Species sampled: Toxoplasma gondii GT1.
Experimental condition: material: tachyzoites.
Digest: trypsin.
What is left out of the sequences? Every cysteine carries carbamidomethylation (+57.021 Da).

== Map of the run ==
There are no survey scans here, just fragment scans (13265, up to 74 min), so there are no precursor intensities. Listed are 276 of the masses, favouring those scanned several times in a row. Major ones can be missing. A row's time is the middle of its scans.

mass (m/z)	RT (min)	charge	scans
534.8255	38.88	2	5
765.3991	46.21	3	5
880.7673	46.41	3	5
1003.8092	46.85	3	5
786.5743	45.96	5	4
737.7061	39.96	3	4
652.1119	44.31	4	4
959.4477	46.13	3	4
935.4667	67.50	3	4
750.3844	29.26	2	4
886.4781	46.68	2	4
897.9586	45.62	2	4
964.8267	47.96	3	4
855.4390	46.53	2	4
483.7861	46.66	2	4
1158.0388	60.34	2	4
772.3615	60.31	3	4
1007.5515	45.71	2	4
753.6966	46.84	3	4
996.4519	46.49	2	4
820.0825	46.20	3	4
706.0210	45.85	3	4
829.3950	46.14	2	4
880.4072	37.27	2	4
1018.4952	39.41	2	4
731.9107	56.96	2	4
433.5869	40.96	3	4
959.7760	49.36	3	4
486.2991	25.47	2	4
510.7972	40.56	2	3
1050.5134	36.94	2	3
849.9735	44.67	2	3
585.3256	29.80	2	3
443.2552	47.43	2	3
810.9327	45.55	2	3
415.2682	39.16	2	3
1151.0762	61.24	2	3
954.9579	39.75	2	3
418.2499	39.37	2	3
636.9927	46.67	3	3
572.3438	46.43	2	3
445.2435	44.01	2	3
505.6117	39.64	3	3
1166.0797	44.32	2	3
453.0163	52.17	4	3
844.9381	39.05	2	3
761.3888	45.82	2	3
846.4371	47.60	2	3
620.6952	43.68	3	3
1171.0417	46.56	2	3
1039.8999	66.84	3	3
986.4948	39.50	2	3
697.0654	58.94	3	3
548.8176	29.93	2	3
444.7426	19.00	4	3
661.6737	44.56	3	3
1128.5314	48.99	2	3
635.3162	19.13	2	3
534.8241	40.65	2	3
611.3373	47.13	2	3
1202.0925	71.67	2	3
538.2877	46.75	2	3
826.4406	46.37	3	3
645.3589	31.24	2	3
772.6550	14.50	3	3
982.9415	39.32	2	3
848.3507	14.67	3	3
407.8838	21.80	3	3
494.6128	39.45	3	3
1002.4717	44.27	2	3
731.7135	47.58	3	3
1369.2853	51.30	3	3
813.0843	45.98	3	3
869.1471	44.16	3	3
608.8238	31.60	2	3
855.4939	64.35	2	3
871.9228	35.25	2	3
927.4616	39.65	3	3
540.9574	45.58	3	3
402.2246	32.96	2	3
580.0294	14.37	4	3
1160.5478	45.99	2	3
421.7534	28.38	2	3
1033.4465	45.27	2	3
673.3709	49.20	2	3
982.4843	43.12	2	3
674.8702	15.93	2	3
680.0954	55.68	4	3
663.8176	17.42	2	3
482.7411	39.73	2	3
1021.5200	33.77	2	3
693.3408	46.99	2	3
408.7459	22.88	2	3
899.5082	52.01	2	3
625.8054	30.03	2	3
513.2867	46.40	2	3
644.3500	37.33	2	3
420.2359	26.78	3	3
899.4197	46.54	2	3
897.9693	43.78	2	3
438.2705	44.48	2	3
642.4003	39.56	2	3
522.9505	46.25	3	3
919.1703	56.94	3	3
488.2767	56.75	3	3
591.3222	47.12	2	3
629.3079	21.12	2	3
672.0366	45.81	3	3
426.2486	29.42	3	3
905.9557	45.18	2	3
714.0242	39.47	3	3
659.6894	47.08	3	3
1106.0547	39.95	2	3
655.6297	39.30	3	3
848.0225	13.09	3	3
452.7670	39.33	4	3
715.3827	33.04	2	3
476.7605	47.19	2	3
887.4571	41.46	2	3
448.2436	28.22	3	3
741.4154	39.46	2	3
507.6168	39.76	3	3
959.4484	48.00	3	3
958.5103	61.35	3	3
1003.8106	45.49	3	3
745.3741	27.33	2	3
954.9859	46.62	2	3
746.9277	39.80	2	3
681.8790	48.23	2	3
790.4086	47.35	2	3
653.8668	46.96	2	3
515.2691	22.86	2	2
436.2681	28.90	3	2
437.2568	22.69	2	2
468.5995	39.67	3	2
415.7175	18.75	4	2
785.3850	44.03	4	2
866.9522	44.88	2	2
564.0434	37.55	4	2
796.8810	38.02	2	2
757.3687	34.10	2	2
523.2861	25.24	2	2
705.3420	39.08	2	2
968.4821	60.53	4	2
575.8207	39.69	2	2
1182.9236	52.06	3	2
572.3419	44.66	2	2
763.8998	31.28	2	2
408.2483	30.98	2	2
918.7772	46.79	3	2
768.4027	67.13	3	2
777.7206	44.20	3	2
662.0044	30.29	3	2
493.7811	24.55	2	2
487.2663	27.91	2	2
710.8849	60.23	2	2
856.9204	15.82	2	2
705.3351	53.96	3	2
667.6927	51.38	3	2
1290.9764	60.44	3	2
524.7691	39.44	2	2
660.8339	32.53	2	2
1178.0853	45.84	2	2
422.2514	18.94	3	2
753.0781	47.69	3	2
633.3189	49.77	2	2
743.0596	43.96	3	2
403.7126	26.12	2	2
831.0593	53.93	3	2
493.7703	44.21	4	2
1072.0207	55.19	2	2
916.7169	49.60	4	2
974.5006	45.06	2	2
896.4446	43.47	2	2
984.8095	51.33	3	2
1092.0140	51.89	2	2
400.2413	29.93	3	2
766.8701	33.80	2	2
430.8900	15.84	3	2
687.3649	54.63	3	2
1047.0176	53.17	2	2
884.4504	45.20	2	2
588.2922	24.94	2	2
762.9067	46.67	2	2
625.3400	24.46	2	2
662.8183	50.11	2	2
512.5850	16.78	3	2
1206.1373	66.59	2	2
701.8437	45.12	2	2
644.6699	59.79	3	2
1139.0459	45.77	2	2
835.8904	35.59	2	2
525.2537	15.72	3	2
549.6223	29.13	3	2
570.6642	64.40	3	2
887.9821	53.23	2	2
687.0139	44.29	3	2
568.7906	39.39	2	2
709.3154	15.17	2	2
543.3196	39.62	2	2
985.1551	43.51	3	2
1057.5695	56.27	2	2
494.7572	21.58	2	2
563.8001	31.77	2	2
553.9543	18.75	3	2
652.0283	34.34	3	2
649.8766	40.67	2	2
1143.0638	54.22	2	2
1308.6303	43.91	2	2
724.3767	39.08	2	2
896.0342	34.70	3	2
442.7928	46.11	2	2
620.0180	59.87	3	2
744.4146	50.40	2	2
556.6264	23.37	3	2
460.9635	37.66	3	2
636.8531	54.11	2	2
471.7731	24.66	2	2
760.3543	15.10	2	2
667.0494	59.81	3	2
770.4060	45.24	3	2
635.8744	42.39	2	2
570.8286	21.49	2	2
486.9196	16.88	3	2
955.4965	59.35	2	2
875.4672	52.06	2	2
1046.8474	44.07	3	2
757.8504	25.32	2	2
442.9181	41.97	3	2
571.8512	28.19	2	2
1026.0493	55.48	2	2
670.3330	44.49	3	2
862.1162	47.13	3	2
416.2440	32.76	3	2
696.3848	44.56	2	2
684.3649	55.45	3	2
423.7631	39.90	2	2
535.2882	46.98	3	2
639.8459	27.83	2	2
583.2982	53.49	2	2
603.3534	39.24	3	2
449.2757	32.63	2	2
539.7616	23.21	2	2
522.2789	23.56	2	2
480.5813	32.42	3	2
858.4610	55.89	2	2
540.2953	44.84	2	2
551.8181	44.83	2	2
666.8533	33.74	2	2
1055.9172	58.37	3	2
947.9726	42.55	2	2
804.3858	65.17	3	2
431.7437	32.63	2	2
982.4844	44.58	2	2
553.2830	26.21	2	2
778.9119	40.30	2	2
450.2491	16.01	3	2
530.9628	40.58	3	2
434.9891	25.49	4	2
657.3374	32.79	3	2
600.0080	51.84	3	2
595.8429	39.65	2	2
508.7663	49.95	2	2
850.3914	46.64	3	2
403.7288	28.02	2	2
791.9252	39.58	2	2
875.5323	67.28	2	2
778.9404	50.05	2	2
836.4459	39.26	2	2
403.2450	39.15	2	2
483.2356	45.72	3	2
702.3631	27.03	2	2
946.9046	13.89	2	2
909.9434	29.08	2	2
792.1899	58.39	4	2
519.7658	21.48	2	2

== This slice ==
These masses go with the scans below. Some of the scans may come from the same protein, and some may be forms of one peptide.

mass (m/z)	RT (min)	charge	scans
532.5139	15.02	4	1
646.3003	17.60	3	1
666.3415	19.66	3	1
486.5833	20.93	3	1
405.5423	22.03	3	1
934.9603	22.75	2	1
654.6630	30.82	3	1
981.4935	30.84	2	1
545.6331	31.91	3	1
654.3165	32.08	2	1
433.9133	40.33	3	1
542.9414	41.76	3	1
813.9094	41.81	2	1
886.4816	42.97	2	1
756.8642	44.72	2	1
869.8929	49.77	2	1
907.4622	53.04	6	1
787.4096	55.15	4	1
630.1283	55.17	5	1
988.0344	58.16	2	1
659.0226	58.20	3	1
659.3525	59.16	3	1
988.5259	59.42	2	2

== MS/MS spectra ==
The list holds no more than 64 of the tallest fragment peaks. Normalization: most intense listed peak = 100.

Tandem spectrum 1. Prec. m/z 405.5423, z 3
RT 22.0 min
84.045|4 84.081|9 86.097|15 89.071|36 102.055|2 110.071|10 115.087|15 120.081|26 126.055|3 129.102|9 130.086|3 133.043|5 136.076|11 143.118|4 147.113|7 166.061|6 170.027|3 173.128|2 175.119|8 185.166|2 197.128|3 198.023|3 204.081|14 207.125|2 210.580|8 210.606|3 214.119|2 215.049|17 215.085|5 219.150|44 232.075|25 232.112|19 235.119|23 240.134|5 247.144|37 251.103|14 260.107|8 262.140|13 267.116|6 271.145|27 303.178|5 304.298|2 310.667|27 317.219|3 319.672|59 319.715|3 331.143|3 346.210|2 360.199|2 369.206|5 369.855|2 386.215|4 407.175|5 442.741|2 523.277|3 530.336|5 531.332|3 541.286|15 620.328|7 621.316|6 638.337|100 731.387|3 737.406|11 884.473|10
Fragment annotation: y1 at 175.119, y3 at 303.178, y5 at 541.286, y5^2 at 271.145, y6 at 638.337, y6^2 at 319.672, y7 at 737.406, y7^2 at 369.206, y8 at 884.473, y8^2 at 442.741, b2 at 232.075, b3 at 331.143, y4-18 at 386.215, y5-18 at 523.277, y5-18^2 at 262.140, y6-18 at 620.328, y6-17 at 621.316, y6-18^2 at 310.667, y7-18^2 at 360.199, a2 at 204.081, internal VP at 197.128, internal PH-28 at 207.125, internal VF-28 at 219.150, internal CV-28 at 232.112, internal PH at 235.119, internal VF at 247.144, internal CV at 260.107, internal VFV at 346.210, internal CVF at 407.175, immonium H at 110.071, immonium F at 120.081, immonium C(cam) at 133.043
Putative peptide: ACVFVPHTAGR
Estimated confidence: secure
From: Ribosomal protein RPS5 (TGGT1_242330, A0A125YNF8)

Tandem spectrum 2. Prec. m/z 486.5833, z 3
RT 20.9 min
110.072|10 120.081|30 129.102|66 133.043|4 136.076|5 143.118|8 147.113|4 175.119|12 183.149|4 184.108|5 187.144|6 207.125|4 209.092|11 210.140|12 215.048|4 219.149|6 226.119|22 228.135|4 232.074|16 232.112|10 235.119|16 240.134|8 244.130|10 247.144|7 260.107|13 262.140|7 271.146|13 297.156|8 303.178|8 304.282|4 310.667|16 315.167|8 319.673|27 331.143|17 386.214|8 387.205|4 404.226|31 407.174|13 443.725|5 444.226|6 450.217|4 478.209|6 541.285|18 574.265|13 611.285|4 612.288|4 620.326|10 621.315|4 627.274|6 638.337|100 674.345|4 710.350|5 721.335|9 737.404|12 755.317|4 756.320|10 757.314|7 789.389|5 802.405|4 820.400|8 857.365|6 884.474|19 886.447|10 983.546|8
Against scan 1, this peptide measures about 243.12 Da heavier. The peaks in common include that scan's y1, y3, y5, y5^2, y6, y6^2, y7 and y8. Shifted by that mass: scan 1's b3 to 574.265 (b5 here).
Fragment annotation: y1 at 175.119, y3 at 303.178, y4 at 404.226, y5 at 541.285, y5^2 at 271.146, y6 at 638.337, y6^2 at 319.673, y7 at 737.404, y8 at 884.474, y9 at 983.546, b2 at 244.130, b3 at 315.167, b5 at 574.265, b6 at 721.335, b7 at 820.400, y4-18 at 386.214, y5-18^2 at 262.140, y6-18 at 620.326, y6-17 at 621.315, y6-18^2 at 310.667, b2-18 at 226.119, b3-18 at 297.156, internal PH-28 at 207.125, internal VF-28 at 219.149, internal AC at 232.074, internal CV-28 at 232.112, internal PH at 235.119, internal VF at 247.144, internal CV at 260.107, internal ACV at 331.143, internal CVF at 407.174, internal ACVF at 478.209, immonium H at 110.072, immonium F at 120.081, immonium C(cam) at 133.043
Putative peptide: DKACVFVPHTAGR
Estimated confidence: secure
From: Ribosomal protein RPS5 (TGGT1_242330, A0A125YNF8)

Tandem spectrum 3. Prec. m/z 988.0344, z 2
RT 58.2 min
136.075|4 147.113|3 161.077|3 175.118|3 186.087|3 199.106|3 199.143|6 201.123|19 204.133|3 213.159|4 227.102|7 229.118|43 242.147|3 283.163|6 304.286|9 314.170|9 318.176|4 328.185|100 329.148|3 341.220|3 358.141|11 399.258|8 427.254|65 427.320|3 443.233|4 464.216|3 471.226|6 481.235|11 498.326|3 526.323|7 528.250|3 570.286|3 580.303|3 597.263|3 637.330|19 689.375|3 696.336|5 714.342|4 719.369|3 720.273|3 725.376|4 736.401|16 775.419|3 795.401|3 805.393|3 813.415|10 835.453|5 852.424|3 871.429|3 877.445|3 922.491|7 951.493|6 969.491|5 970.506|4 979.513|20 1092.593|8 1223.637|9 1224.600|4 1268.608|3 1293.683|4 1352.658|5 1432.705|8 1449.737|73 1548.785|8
Fragment annotation: y1 at 147.113, y2 at 204.133, y3 at 318.176, y4 at 481.235, y5 at 580.303, y6 at 637.330, y7 at 736.401, y8 at 835.453, y9 at 922.491, y10 at 979.513, y11 at 1092.593, y12 at 1223.637, y13 at 1352.658, y14 at 1449.737, y14^2 at 725.376, y15 at 1548.785, b2 at 229.118, b3 at 328.185, b4 at 427.254, b5 at 526.323, y4-17 at 464.216, y7-17 at 719.369, y14-17 at 1432.705, a2 at 201.123, a4 at 399.258, a5 at 498.326, internal PE-28 at 199.106, internal VV at 199.143, internal LV at 213.159, internal PE at 227.102, internal PEM at 358.141, internal PEMI at 471.226, internal PEMIG at 528.250, immonium Y at 136.075
Putative peptide: DLVVVPEMIGSVVGVYNGK
Estimated confidence: secure
From: Ribosomal protein RPS15 (TGGT1_213350, A0A125YHZ1)

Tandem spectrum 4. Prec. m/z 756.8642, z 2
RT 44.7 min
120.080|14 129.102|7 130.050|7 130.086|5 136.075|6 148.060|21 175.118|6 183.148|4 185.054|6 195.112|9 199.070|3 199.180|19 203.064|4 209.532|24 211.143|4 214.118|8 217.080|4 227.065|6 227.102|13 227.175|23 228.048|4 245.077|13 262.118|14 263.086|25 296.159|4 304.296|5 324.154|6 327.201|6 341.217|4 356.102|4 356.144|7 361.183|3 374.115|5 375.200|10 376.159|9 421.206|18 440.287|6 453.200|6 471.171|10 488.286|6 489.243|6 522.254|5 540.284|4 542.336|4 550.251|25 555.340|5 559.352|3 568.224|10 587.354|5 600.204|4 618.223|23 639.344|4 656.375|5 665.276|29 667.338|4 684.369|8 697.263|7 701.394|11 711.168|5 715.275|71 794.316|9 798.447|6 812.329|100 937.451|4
Fragment annotation: y1 at 148.060, y2 at 263.086, y5 at 618.223, y6 at 715.275, y7 at 812.329, b2 at 227.175, b4 at 440.287, b5 at 587.354, b6 at 701.394, b7 at 798.447, y1-18 at 130.050, y2-18 at 245.077, y3-18 at 374.115, y6-18 at 697.263, y7-18 at 794.316, b6-17 at 684.369, a2 at 199.180, internal PP at 195.112, internal VN at 214.118, internal PE at 227.102, internal NF at 262.118, internal PPE at 324.154, internal LVN at 327.201, internal PEE at 356.144, internal VNF at 361.183, internal NFN at 376.159, internal PPPE at 421.206, internal PPEE at 453.200, internal PEED at 471.171, internal PPPEE at 550.251, internal PPEED at 568.224, internal PPPEED at 665.276, immonium F at 120.080
Putative peptide: LLVNFNPPPEEDE
Estimated confidence: secure
From: KOW motif domain-containing protein (TGGT1_233000, S7V342)

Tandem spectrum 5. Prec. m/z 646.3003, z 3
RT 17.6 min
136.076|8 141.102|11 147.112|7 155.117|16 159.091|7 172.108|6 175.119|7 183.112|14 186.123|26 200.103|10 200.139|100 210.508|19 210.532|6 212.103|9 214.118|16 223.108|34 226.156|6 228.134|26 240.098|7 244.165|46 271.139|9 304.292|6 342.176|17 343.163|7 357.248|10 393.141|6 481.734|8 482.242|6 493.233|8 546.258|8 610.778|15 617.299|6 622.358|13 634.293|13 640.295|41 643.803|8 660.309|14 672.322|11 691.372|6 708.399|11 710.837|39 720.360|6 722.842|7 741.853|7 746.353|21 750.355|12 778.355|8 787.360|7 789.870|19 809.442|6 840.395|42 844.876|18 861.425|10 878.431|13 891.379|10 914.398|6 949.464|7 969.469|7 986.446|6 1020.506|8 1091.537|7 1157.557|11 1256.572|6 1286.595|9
Fragment annotation: y1 at 175.119, y9^2 at 481.734, y10^2 at 546.258, y11^2 at 610.778, y12^2 at 660.309, y13^2 at 710.837, y14^2 at 746.353, y15^2 at 789.870, y16^2 at 840.395, b2-18 at 240.098, parent-18^3 at 640.295
Putative peptide: QETSATVEEERETGGASR
Estimated confidence: secure
From: Programmed cell death protein 2, c-terminal domain-containing protein (TGGT1_294420, S7UHE6)

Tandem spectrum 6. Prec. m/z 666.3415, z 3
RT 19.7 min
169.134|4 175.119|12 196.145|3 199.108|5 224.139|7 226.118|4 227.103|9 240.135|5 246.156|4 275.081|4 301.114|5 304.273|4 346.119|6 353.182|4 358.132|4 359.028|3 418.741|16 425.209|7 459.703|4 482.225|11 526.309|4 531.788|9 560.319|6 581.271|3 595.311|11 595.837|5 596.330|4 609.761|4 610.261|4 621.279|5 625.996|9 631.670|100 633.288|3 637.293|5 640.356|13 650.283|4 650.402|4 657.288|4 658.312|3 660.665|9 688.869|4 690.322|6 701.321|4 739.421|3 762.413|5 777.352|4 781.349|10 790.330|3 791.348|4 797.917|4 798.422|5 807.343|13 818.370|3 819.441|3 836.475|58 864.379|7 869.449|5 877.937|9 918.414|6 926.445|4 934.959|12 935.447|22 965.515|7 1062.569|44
Fragment annotation: y1 at 175.119, y4 at 526.309, y5 at 640.356, y6 at 739.421, y7 at 836.475, y7^2 at 418.741, y8 at 965.515, y9 at 1062.569, y9^2 at 531.788, y10^2 at 595.837, y12^2 at 688.869, y14^2 at 797.917, y15^2 at 877.937, y16^2 at 934.959, b5 at 621.279, b7 at 807.343, b8 at 935.447, b10^2 at 581.271, y7-17 at 819.441, y16-17^2 at 926.445, b2-17 at 226.118, b8-17 at 918.414, parent-17^3 at 660.665, internal PE-28 at 199.108, internal PE at 227.103, internal NC at 275.081, internal NCA at 346.119, y14^2 iso1 at 798.422
Putative peptide: KNCAFGEKPEPVNTHLR
Estimated confidence: secure
From: Ribosomal protein RPS15 (TGGT1_213350, A0A125YHZ1)

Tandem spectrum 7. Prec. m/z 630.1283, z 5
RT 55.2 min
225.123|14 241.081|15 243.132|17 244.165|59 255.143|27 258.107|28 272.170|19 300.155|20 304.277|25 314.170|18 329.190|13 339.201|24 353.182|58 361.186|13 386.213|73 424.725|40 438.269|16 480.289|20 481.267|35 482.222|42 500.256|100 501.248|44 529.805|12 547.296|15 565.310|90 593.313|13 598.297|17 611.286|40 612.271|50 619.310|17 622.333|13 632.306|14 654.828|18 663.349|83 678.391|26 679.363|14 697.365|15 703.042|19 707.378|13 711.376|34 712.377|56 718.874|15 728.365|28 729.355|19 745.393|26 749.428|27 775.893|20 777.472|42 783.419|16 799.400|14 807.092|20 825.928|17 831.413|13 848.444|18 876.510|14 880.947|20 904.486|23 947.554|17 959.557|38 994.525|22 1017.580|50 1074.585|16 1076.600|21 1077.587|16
Fragment annotation: y2 at 272.170, y3 at 329.190, y4 at 386.213, y5 at 500.256, y7 at 728.365, y8 at 799.400, b5 at 598.297, b6 at 711.376, b7 at 848.444, b7^2 at 424.725, b8^2 at 481.267, b11^2 at 654.828, b12^2 at 718.874, b13^2 at 775.893, b15^2 at 880.947, b17^2 at 994.525, b17^3 at 663.349, b18^3 at 712.377, b19^3 at 745.393, b20^3 at 783.419, b21^3 at 807.092, y2-17 at 255.143, y6-18 at 611.286, y6-17 at 612.271, internal EI-18 at 225.123, internal EI at 243.132, internal AVE at 300.155, internal PIQ at 339.201, internal FVN at 361.186, internal PIQV at 438.269
Putative peptide: HAFEIIHLMTDKNPIQVFVNAVENGGPR
Estimated confidence: secure
From: Ribosomal protein RPS5 (TGGT1_242330, A0A125YNF8)

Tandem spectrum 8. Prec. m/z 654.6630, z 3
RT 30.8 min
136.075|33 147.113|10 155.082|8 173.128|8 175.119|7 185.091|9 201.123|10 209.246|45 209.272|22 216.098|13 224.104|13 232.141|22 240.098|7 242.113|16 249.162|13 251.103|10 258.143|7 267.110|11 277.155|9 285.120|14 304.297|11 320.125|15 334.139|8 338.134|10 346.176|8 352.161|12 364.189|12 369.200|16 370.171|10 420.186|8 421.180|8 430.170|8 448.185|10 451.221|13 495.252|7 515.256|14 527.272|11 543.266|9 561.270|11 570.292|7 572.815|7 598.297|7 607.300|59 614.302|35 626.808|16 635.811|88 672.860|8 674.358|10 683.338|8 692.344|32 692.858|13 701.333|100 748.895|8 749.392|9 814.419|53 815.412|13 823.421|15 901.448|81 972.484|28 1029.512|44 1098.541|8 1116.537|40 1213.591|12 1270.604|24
Fragment annotation: y1 at 175.119, y2 at 232.141, y3 at 369.200, y5 at 527.272, y6 at 614.302, y7 at 701.333, y8 at 814.419, y9 at 901.448, y9^2 at 451.221, y10 at 972.484, y11 at 1029.512, y11^2 at 515.256, y12 at 1116.537, y13 at 1213.591, y13^2 at 607.300, y14 at 1270.604, y14^2 at 635.811, y15^2 at 692.344, y16^2 at 748.895, b3 at 216.098, b8 at 749.392, y12-18 at 1098.541, y13-18^2 at 598.297, y14-18^2 at 626.808, b4-18 at 285.120, b5-18 at 448.185, b6-18 at 561.270, b7-18 at 674.358, internal GP at 155.082, internal SL-28 at 173.128, internal PS at 185.091, internal SL at 201.123, internal GPS-18 at 224.104, internal GPS at 242.113, internal YL-28 at 249.162, internal SY at 251.103, internal YL at 277.155, internal SSY-18 at 320.125, internal SSY at 338.134, internal SYL-18 at 346.176, internal SYL at 364.189, immonium Y at 136.075
Putative peptide: GASSYLLGPSGASLSSSAHGR
Estimated confidence: secure
From: KOW motif domain-containing protein (TGGT1_233000, S7V342)

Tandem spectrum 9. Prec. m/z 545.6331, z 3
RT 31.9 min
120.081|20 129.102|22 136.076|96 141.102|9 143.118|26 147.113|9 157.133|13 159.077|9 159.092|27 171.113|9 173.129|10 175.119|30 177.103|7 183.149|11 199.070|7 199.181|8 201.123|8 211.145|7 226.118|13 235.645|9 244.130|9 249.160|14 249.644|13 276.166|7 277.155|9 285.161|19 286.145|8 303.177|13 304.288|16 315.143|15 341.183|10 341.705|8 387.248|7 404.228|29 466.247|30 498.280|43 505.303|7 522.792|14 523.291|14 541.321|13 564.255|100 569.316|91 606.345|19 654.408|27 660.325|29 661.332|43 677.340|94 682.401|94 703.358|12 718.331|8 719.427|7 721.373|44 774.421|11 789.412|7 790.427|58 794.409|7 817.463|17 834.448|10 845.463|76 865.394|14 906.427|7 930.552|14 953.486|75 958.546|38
Fragment annotation: y1 at 175.119, y3 at 303.177, y4 at 404.228, y5 at 564.255, y6 at 677.340, y7 at 790.427, y8 at 953.486, b4 at 498.280, b4^2 at 249.644, b5 at 569.316, b5^2 at 285.161, b6 at 682.401, b6^2 at 341.705, b7 at 845.463, b8 at 958.546, b2-17^2 at 120.081, b3-17^2 at 177.103, a5 at 541.321, a6 at 654.408, a7 at 817.463, a8 at 930.552, internal TG at 159.077, internal IY-28 at 249.160, internal IY at 277.155, immonium Y at 136.076
Putative peptide: RVNQAIYLICTGAR
Estimated confidence: secure
From: Ribosomal protein RPS5 (TGGT1_242330, A0A125YNF8)

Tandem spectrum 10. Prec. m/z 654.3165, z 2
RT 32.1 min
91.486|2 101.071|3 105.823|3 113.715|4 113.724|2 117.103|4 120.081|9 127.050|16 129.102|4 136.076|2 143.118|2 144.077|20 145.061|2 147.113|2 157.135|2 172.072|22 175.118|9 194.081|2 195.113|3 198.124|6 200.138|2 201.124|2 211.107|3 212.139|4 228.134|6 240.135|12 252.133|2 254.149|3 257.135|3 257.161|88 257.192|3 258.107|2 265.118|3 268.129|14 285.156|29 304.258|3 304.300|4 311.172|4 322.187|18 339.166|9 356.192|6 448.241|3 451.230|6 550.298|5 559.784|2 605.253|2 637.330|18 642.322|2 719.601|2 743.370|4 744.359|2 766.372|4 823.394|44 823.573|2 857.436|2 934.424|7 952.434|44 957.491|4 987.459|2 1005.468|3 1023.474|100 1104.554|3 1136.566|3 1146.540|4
Fragment annotation: none
Putative peptide: none found

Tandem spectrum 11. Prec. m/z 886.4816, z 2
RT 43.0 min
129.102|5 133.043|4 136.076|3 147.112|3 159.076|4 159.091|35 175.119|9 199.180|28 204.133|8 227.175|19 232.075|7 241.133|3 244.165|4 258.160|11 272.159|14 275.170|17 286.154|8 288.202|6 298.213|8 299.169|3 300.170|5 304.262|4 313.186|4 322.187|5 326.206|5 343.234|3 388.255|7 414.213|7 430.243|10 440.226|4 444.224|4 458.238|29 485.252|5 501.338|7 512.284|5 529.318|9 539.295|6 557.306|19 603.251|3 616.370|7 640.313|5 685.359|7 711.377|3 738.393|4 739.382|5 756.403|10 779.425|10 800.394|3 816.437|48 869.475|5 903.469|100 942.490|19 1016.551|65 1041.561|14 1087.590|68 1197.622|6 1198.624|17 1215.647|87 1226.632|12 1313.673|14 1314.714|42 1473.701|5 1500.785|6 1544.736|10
Fragment annotation: y1 at 175.119, y2 at 288.202, y7 at 816.437, y8 at 903.469, y9 at 1016.551, y10 at 1087.590, y11 at 1215.647, y12 at 1314.714, y13 at 1500.785, b2 at 159.076, b3 at 272.159, b4 at 458.238, b5 at 557.306, b6 at 685.359, b7 at 756.403, y11-17 at 1198.624, b4-18 at 440.226, b5-18 at 539.295, b7-18 at 738.393, b7-17 at 739.382, a3 at 244.165, a4 at 430.243, internal CA at 232.075, internal WV-28 at 258.160, internal WV at 286.154, internal VQA at 299.169, internal IW at 300.170, internal QAI at 313.186, internal WVQ at 414.213, internal CAVI at 444.224, internal WVQA at 485.252, immonium C(cam) at 133.043, immonium W at 159.091
Putative peptide: TGIWVQAISPTCAVIR
Estimated confidence: secure
From: KOW motif domain-containing protein (TGGT1_233000, S7V342)

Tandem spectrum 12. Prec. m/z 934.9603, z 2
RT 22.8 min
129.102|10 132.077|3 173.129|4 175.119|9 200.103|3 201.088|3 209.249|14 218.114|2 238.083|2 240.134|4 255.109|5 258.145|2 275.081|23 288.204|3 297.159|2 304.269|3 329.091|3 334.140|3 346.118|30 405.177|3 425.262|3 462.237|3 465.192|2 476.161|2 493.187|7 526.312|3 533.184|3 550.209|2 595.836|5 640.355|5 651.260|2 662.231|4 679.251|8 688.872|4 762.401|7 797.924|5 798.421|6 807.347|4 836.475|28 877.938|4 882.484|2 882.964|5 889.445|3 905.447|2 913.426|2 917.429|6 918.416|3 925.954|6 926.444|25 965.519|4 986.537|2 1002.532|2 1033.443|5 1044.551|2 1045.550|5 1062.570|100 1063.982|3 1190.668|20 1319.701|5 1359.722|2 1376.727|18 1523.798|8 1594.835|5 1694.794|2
Against scan 6, the neutral mass is about 128.10 Da lighter. Shared peaks include scan 6's y5, y7, y8, y9, y10^2, y12^2, y14^2 and y15^2. Moved by the same mass: scan 6's b5 to 493.187 (b4 here), b7 to 679.251 (b6 here), b8 to 807.347 (b7 here).
Fragment annotation: y1 at 175.119, y2 at 288.204, y3 at 425.262, y4 at 526.312, y5 at 640.355, y7 at 836.475, y8 at 965.519, y9 at 1062.570, y10 at 1190.668, y10^2 at 595.836, y11 at 1319.701, y12 at 1376.727, y12^2 at 688.872, y13 at 1523.798, y13^2 at 762.401, y14 at 1594.835, y14^2 at 797.924, y15^2 at 877.938, b2 at 275.081, b3 at 346.118, b4 at 493.187, b5 at 550.209, b6 at 679.251, b7 at 807.347, b9 at 1033.443, b15 at 1694.794, y9-18 at 1044.551, y9-17 at 1045.550, b3-17 at 329.091, b4-17 at 476.161, b5-17 at 533.184, b6-17 at 662.231, a4 at 465.192, a6 at 651.260, parent-18^2 at 925.954, parent-17^2 at 926.444, internal EK-18 at 240.134, internal EK at 258.145, internal FGE at 334.140, internal AFGE at 405.177, internal FGEK at 462.237, y14^2 iso1 at 798.421
Putative peptide: NCAFGEKPEPVNTHLR
Estimated confidence: secure
From: Ribosomal protein RPS15 (TGGT1_213350, A0A125YHZ1)

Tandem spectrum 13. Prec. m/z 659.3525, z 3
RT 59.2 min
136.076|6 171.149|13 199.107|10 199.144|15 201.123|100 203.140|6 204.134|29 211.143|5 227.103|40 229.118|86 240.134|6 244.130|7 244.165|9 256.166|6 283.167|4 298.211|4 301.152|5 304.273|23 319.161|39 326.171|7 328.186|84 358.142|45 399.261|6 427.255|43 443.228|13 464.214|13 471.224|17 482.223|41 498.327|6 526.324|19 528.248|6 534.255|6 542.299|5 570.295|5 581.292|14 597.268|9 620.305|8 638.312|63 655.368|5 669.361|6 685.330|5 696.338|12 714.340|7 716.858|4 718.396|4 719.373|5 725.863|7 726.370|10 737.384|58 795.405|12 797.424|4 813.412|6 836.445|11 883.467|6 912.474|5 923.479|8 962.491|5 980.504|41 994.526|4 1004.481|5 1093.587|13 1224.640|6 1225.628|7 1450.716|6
Against scan 3, the neutral mass is about 0.98 Da heavier. Recurring here: scan 3's b2, b3, b4, b5 and y2. Moved by the same mass: that scan's y3 to 319.161, y4 to 482.223, y5 to 581.292, y6 to 638.312, y7 to 737.384.
Fragment annotation: y2 at 204.134, y3 at 319.161, y4 at 482.223, y5 at 581.292, y6 at 638.312, y7 at 737.384, y8 at 836.445, y9 at 923.479, y10 at 980.504, y11 at 1093.587, y12 at 1224.640, y14 at 1450.716, y14^2 at 725.863, b2 at 229.118, b3 at 328.186, b4 at 427.255, b5 at 526.324, b8 at 883.467, y3-18 at 301.152, y4-18 at 464.214, y10-18 at 962.491, y14-18^2 at 716.858, a2 at 201.123, a4 at 399.261, a5 at 498.327, internal VV-28 at 171.149, internal PE-28 at 199.107, internal VV at 199.144, internal PE at 227.103, internal GSV at 244.130, internal VVG at 256.166, internal VVV at 298.211, internal VPE at 326.171, internal PEM at 358.142, internal PEMI at 471.224, internal PEMIG at 528.248, immonium Y at 136.076, y14^2 iso1 at 726.370
Putative peptide: DLVVVPEMIGSVVGVYN[+0.9840]GK
Estimated confidence: secure
From: Ribosomal protein RPS15 (TGGT1_213350, A0A125YHZ1)

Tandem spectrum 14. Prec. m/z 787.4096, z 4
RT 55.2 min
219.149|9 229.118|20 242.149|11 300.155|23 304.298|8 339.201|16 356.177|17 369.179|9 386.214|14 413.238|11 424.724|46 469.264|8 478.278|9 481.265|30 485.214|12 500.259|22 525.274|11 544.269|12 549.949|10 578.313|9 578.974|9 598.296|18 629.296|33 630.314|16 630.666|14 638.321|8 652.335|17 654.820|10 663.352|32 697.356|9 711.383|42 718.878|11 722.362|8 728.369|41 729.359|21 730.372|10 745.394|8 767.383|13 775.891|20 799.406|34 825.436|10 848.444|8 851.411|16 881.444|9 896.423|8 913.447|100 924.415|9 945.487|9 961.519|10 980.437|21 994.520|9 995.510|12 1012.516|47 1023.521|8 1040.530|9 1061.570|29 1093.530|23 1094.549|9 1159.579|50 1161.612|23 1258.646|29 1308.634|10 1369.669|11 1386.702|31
The same neutral mass as scan 7, in a different charge state and at about the same time. Recurring here: scan 7's b13^2, b17^2, b17^3, b19^3, y4, y5, y7 and y8.
Fragment annotation: y4 at 386.214, y5 at 500.259, y6 at 629.296, y7 at 728.369, y8 at 799.406, y9 at 913.447, y10 at 1012.516, y11 at 1159.579, y12 at 1258.646, y13 at 1386.702, y20^3 at 729.359, b3 at 356.177, b4 at 485.214, b5 at 598.296, b6 at 711.383, b7 at 848.444, b7^2 at 424.724, b8 at 961.519, b8^2 at 481.265, b11 at 1308.634, b11^2 at 654.820, b12^2 at 718.878, b13^2 at 775.891, b14^3 at 549.949, b17^2 at 994.520, b17^3 at 663.352, b19^3 at 745.394, y9-17 at 896.423, y13-17 at 1369.669, b13-17^2 at 767.383, internal VE at 229.118, internal IQ at 242.149, internal AVE at 300.155, internal PIQ at 339.201
Putative peptide: HAFEIIHLMTDKNPIQVFVNAVENGGPR
Estimated confidence: secure
From: Ribosomal protein RPS5 (TGGT1_242330, A0A125YNF8)

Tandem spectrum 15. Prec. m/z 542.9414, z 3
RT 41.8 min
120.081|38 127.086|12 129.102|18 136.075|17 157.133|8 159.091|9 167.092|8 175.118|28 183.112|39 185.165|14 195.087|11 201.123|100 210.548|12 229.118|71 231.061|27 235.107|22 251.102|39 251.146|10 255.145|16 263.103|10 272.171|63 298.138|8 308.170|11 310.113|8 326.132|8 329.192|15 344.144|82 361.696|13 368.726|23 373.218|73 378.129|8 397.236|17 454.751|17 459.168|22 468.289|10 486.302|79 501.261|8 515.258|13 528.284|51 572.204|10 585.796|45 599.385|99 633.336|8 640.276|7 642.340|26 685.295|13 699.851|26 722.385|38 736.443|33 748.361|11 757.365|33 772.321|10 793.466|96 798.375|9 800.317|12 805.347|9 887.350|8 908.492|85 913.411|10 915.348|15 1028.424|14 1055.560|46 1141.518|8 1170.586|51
Fragment annotation: y1 at 175.118, y2 at 272.171, y3 at 373.218, y4 at 486.302, y5 at 599.385, y6 at 736.443, y6^2 at 368.726, y7 at 793.466, y7^2 at 397.236, y8 at 908.492, y8^2 at 454.751, y9 at 1055.560, y9^2 at 528.284, y10 at 1170.586, y10^2 at 585.796, y11^2 at 642.340, y12^2 at 699.851, y13^2 at 757.365, b2 at 229.118, b3 at 344.144, b9 at 1028.424, b10 at 1141.518, y2-17 at 255.145, y4-18 at 468.289, y11-18^2 at 633.336, y13-18^2 at 748.361, b3-18 at 326.132, a2 at 201.123, internal GH-28 at 167.092, internal GH at 195.087, internal DD at 231.061, internal DF-28 at 235.107, internal DF at 263.103, internal GHL at 308.170, internal DGH at 310.113, internal DFD at 378.129, internal DDLD at 459.168, immonium F at 120.081
Putative peptide: IDDLDFDGHLLTPR
Estimated confidence: secure
From: KOW motif domain-containing protein (TGGT1_233000, S7V342)

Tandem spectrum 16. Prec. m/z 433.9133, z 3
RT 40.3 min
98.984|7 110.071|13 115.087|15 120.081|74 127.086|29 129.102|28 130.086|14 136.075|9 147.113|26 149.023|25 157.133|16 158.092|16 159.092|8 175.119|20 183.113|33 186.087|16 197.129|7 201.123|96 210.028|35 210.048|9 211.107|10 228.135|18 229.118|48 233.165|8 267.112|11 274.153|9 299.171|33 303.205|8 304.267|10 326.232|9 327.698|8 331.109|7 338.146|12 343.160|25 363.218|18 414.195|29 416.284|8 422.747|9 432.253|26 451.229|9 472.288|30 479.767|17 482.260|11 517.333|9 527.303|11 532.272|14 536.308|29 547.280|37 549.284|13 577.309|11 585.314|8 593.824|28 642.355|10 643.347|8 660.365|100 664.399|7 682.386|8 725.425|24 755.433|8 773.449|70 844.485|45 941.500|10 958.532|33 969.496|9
Fragment annotation: y1 at 147.113, y3 at 432.253, y4 at 547.280, y5 at 660.365, y6 at 773.449, y7 at 844.485, y7^2 at 422.747, y8 at 958.532, y8^2 at 479.767, y9^2 at 536.308, y10^2 at 593.824, b2 at 229.118, b10^2 at 577.309, y1-18 at 129.102, y1-17 at 130.086, y5-18 at 642.355, y5-17 at 643.347, y6-18 at 755.433, y8-17 at 941.500, y9-18^2 at 527.303, y10-17^2 at 585.314, b2-18 at 211.107, a2 at 201.123, internal NA-28 at 158.092, internal NA at 186.087, internal LN at 228.135, internal LNA at 299.171, internal DLN at 343.160, internal DLNA at 414.195
Putative peptide: LDLNALLDREK
Estimated confidence: secure
From: KOW motif domain-containing protein (TGGT1_233000, S7V342)
Further peaks fit a co-eluting peptide: EHALLAFTLGVK (3+), giving b3 at 338.146, y4 at 416.284, b4 at 451.229, y5 at 517.333, y6 at 664.399

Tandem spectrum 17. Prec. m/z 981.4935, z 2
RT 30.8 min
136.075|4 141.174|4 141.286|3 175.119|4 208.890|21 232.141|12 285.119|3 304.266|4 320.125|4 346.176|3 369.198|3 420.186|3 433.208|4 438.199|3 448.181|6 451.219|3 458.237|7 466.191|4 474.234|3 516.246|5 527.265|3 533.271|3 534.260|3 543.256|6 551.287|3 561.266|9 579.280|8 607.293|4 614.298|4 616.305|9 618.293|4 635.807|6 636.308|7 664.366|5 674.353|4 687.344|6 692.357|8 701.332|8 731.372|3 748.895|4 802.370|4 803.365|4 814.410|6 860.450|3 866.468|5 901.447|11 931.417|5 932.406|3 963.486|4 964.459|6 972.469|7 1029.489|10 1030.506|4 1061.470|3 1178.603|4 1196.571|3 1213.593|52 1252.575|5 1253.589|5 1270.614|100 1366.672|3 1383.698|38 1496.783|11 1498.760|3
The same neutral mass as scan 8, in a different charge state and at about the same time. The peaks in common include scan 8's y9, y10, y11, y13, y13^2, y14, y14^2 and y16^2.
Fragment annotation: y1 at 175.119, y2 at 232.141, y3 at 369.198, y5 at 527.265, y6 at 614.298, y7 at 701.332, y8 at 814.410, y9 at 901.447, y10 at 972.469, y11 at 1029.489, y13 at 1213.593, y13^2 at 607.293, y14 at 1270.614, y14^2 at 635.807, y15 at 1383.698, y16 at 1496.783, y16^2 at 748.895, b5 at 466.191, b6 at 579.280, b7 at 692.357, y13-17 at 1196.571, y14-17 at 1253.589, y15-17 at 1366.672, b4-18 at 285.119, b5-18 at 448.181, b6-18 at 561.266, b7-18 at 674.353, b8-18 at 731.372, a5 at 438.199, a7 at 664.366, internal SSYL at 451.219, immonium Y at 136.075, y14^2 iso1 at 636.308
Putative peptide: GASSYLLGPSGASLSSSAHGR
Estimated confidence: secure
From: KOW motif domain-containing protein (TGGT1_233000, S7V342)

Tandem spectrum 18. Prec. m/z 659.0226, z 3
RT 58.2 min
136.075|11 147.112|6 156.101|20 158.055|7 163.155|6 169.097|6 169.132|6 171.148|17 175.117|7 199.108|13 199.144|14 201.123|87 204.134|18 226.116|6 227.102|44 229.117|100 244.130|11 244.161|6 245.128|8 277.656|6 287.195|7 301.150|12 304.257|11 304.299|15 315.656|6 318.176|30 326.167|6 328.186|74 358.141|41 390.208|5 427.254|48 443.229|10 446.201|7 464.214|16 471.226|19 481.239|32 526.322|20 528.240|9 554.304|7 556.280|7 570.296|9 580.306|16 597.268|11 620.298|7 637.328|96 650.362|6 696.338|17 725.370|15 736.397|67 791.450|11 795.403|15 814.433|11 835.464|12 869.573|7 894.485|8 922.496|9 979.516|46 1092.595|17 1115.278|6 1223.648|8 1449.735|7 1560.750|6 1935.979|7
The same neutral mass as scan 3, at another charge and at about the same time. Recurring here: that scan's y7, y8, y9, y10, y11, y12, y14 and y14^2.
Fragment annotation: y1 at 147.112, y2 at 204.134, y3 at 318.176, y4 at 481.239, y5 at 580.306, y6 at 637.328, y7 at 736.397, y8 at 835.464, y9 at 922.496, y10 at 979.516, y11 at 1092.595, y12 at 1223.648, y14 at 1449.735, y14^2 at 725.370, b2 at 229.117, b3 at 328.186, b4 at 427.254, b5 at 526.322, y3-17 at 301.150, y4-17 at 464.214, y6-17 at 620.298, a2 at 201.123, internal VV-28 at 171.148, internal PE-28 at 199.108, internal VV at 199.144, internal GSV-18 at 226.116, internal PE at 227.102, internal GSV at 244.130, internal VPE at 326.167, internal PEM at 358.141, internal PEMI at 471.226, immonium Y at 136.075
Putative peptide: DLVVVPEMIGSVVGVYNGK
Estimated confidence: secure
From: Ribosomal protein RPS15 (TGGT1_213350, A0A125YHZ1)

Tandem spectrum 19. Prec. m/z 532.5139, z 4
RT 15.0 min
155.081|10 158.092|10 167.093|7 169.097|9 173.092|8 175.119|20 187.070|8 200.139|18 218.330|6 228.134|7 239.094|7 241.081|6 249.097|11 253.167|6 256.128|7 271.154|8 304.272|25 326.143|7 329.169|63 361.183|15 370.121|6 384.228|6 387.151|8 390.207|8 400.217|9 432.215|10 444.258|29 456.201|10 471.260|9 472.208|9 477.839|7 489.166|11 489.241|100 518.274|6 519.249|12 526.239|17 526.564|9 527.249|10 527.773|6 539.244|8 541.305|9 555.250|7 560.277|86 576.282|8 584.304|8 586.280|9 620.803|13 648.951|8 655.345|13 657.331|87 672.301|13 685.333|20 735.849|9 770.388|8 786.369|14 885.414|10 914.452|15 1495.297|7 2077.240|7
Fragment annotation: y1 at 175.119, y3 at 361.183, y4 at 432.215, y5 at 489.241, y6 at 560.277, y7 at 657.331, y7^2 at 329.169, b2 at 200.139, b4 at 400.217, b5 at 471.260, b6 at 586.280, b8 at 786.369, b9 at 914.452, b13^2 at 620.803, b14^2 at 685.333, b15^2 at 735.849, y1-17 at 158.092, y5-17 at 472.208, b3-18 at 253.167, b12-18^2 at 576.282, internal PG at 155.081, internal PA at 169.097, internal TA at 173.092, internal AD at 187.070, internal PGT at 256.128, internal AEAD at 387.151
Putative peptide: AKAEADEAKPGTAETPAGAGER
Estimated confidence: secure
From: Programmed cell death protein 2, c-terminal domain-containing protein (TGGT1_294420, S7UHE6)

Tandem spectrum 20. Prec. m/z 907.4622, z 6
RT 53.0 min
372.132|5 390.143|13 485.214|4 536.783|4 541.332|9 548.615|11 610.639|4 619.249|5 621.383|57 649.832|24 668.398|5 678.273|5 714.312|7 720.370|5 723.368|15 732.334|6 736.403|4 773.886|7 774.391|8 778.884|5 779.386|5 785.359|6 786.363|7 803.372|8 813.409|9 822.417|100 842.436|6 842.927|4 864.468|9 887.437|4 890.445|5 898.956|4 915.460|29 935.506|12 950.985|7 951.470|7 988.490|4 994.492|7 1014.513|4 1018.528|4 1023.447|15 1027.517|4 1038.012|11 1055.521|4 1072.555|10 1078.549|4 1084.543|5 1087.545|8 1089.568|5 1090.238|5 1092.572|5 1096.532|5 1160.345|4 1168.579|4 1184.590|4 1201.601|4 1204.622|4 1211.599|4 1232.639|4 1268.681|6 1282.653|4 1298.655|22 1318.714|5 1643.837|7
Fragment annotation: none
Putative peptide: unidentified

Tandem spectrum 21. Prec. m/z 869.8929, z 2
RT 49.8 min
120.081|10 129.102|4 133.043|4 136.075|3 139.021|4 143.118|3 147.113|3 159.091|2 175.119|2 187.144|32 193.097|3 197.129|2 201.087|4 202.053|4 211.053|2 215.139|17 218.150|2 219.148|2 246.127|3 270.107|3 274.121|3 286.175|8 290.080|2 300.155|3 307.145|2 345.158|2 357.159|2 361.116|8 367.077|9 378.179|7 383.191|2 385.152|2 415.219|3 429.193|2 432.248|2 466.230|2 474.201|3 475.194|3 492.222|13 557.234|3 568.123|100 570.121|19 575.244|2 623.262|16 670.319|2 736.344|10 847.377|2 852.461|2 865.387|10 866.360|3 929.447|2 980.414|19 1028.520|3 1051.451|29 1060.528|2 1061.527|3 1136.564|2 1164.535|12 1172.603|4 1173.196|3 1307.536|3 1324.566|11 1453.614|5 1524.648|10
Fragment annotation: y1 at 147.113, y2 at 218.150, y3 at 378.179, y4 at 492.222, y5 at 623.262, y6 at 736.344, y7 at 865.387, y8 at 980.414, y9 at 1051.451, y10 at 1164.535, y11 at 1324.566, y12 at 1453.614, y13 at 1524.648, b2 at 215.139, b3 at 286.175, b4 at 415.219, b5 at 575.244, y1-18 at 129.102, y4-17 at 475.194, y7-18 at 847.377, y11-17 at 1307.536, b2-18 at 197.129, b5-18 at 557.234, b6-18 at 670.319, a2 at 187.144, internal AE at 201.087, internal CL-28 at 246.127, internal CL at 274.121, internal EC at 290.080, internal LAD at 300.155, internal CLA at 345.158, internal AEC at 361.116, internal IAEC at 474.201, immonium C(cam) at 133.043
Putative peptide: TIAECLADEIMNCAK
Estimated confidence: secure
From: Ribosomal protein RPS5 (TGGT1_242330, A0A125YNF8)

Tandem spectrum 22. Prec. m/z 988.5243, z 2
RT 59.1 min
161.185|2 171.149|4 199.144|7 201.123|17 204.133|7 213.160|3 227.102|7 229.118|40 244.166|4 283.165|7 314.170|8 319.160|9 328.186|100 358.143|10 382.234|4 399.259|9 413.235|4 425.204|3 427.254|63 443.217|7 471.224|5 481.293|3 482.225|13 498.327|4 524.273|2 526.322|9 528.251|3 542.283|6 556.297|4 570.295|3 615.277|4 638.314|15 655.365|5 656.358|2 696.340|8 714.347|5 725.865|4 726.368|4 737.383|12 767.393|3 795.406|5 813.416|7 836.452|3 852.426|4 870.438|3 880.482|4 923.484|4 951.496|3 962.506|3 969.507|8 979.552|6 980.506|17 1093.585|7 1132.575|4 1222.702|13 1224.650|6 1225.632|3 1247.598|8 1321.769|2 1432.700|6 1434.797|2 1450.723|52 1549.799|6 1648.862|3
The same neutral mass as scan 13, at another charge and at about the same time. Shared peaks include scan 13's y6, y7, y8, y9, y10, y11, y14 and y14^2.
Fragment annotation: y2 at 204.133, y3 at 319.160, y4 at 482.225, y6 at 638.314, y7 at 737.383, y8 at 836.452, y9 at 923.484, y10 at 980.506, y11 at 1093.585, y14 at 1450.723, y14^2 at 725.865, y15 at 1549.799, y16 at 1648.862, b2 at 229.118, b3 at 328.186, b4 at 427.254, b5 at 526.322, a2 at 201.123, a4 at 399.259, a5 at 498.327, internal VV-28 at 171.149, internal VV at 199.144, internal LV at 213.160, internal PE at 227.102, internal PEM at 358.143, internal PEMI at 471.224, internal PEMIG at 528.251, internal PEMIGS at 615.277, y14^2 iso1 at 726.368
Putative peptide: DLVVVPEMIGSVVGVYN[+0.9840]GK
Estimated confidence: secure
From: Ribosomal protein RPS15 (TGGT1_213350, A0A125YHZ1)

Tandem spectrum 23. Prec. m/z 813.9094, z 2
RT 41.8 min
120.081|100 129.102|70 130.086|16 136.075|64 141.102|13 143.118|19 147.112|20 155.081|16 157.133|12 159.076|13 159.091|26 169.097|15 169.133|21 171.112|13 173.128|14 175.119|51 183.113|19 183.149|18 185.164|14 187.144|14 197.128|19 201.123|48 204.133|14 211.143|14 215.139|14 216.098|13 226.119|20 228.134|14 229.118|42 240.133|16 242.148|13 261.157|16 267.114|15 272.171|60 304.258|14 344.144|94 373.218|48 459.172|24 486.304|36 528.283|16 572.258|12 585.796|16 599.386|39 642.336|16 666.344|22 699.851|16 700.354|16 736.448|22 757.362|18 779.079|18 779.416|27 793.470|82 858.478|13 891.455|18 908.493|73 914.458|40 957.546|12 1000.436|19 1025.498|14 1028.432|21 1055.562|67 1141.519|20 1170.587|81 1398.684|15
The same neutral mass as scan 15, at another charge and at about the same time. The peaks in common include that scan's y8, y9, y9^2, y10, y10^2, y11^2, y12^2 and y13^2.
Fragment annotation: y1 at 175.119, y2 at 272.171, y3 at 373.218, y4 at 486.304, y5 at 599.386, y6 at 736.448, y7 at 793.470, y8 at 908.493, y9 at 1055.562, y9^2 at 528.283, y10 at 1170.587, y10^2 at 585.796, y11^2 at 642.336, y12 at 1398.684, y12^2 at 699.851, y13^2 at 757.362, b2 at 229.118, b3 at 344.144, b5 at 572.258, b9 at 1028.432, b10 at 1141.519, y8-17 at 891.455, a2 at 201.123, a9 at 1000.436, internal LT-28 at 187.144, internal LT-18 at 197.128, internal LT at 215.139, internal DDLD at 459.172, immonium F at 120.081, y12^2 iso1 at 700.354
Putative peptide: IDDLDFDGHLLTPR
Estimated confidence: secure
From: KOW motif domain-containing protein (TGGT1_233000, S7V342)

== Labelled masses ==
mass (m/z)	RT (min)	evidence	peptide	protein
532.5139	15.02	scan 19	AKAEADEAKPGTAETPAGAGER	Programmed cell death protein 2, c-terminal domain-containing protein (S7UHE6)
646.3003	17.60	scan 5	QETSATVEEERETGGASR	Programmed cell death protein 2, c-terminal domain-containing protein (S7UHE6)
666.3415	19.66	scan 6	KNCAFGEKPEPVNTHLR	Ribosomal protein RPS15 (A0A125YHZ1)
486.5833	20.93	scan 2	DKACVFVPHTAGR	Ribosomal protein RPS5 (A0A125YNF8)
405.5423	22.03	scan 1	ACVFVPHTAGR	Ribosomal protein RPS5 (A0A125YNF8)
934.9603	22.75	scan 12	NCAFGEKPEPVNTHLR	Ribosomal protein RPS15 (A0A125YHZ1)
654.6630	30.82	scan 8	GASSYLLGPSGASLSSSAHGR	KOW motif domain-containing protein (S7V342)
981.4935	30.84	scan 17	GASSYLLGPSGASLSSSAHGR	KOW motif domain-containing protein (S7V342)
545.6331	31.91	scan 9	RVNQAIYLICTGAR	Ribosomal protein RPS5 (A0A125YNF8)
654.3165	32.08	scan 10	no label	-
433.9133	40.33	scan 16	LDLNALLDREK	KOW motif domain-containing protein (S7V342)
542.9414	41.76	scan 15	IDDLDFDGHLLTPR	KOW motif domain-containing protein (S7V342)
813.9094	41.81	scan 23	IDDLDFDGHLLTPR	KOW motif domain-containing protein (S7V342)
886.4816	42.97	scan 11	TGIWVQAISPTCAVIR	KOW motif domain-containing protein (S7V342)
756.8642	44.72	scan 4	LLVNFNPPPEEDE	KOW motif domain-containing protein (S7V342)
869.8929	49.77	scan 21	TIAECLADEIMNCAK	Ribosomal protein RPS5 (A0A125YNF8)
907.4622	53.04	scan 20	no label	-
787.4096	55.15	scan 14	HAFEIIHLMTDKNPIQVFVNAVENGGPR	Ribosomal protein RPS5 (A0A125YNF8)
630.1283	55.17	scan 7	HAFEIIHLMTDKNPIQVFVNAVENGGPR	Ribosomal protein RPS5 (A0A125YNF8)
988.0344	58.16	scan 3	DLVVVPEMIGSVVGVYNGK	Ribosomal protein RPS15 (A0A125YHZ1)
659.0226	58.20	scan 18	DLVVVPEMIGSVVGVYNGK	Ribosomal protein RPS15 (A0A125YHZ1)
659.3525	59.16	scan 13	DLVVVPEMIGSVVGVYN[+0.9840]GK	Ribosomal protein RPS15 (A0A125YHZ1)
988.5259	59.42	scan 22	DLVVVPEMIGSVVGVYN[+0.9840]GK	Ribosomal protein RPS15 (A0A125YHZ1)

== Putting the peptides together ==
- Scans 1, 2, 7, 9, 14 and 21: 5 peptides of Ribosomal protein RPS5 (TGGT1_242330, A0A125YNF8). These scans cover residues 31-43, 83-110, 134-147 and 156-170 of its 192 residues.
- Scans 3, 6, 12, 13, 18 and 22: 3 peptides of Ribosomal protein RPS15 (TGGT1_213350, A0A125YHZ1). These scans cover residues 70-105 of its 150 residues.
- Scans 4, 8, 11, 15, 16, 17 and 23: 5 peptides of KOW motif domain-containing protein (TGGT1_233000, S7V342). These scans cover residues 378-388, 948-968, 1018-1031, 1139-1154 and 1167-1179 of its 1179 residues.
- Scans 5 and 19: 2 peptides of Programmed cell death protein 2, c-terminal domain-containing protein (TGGT1_294420, S7UHE6). These scans cover residues 457-478 and 488-505 of its 584 residues.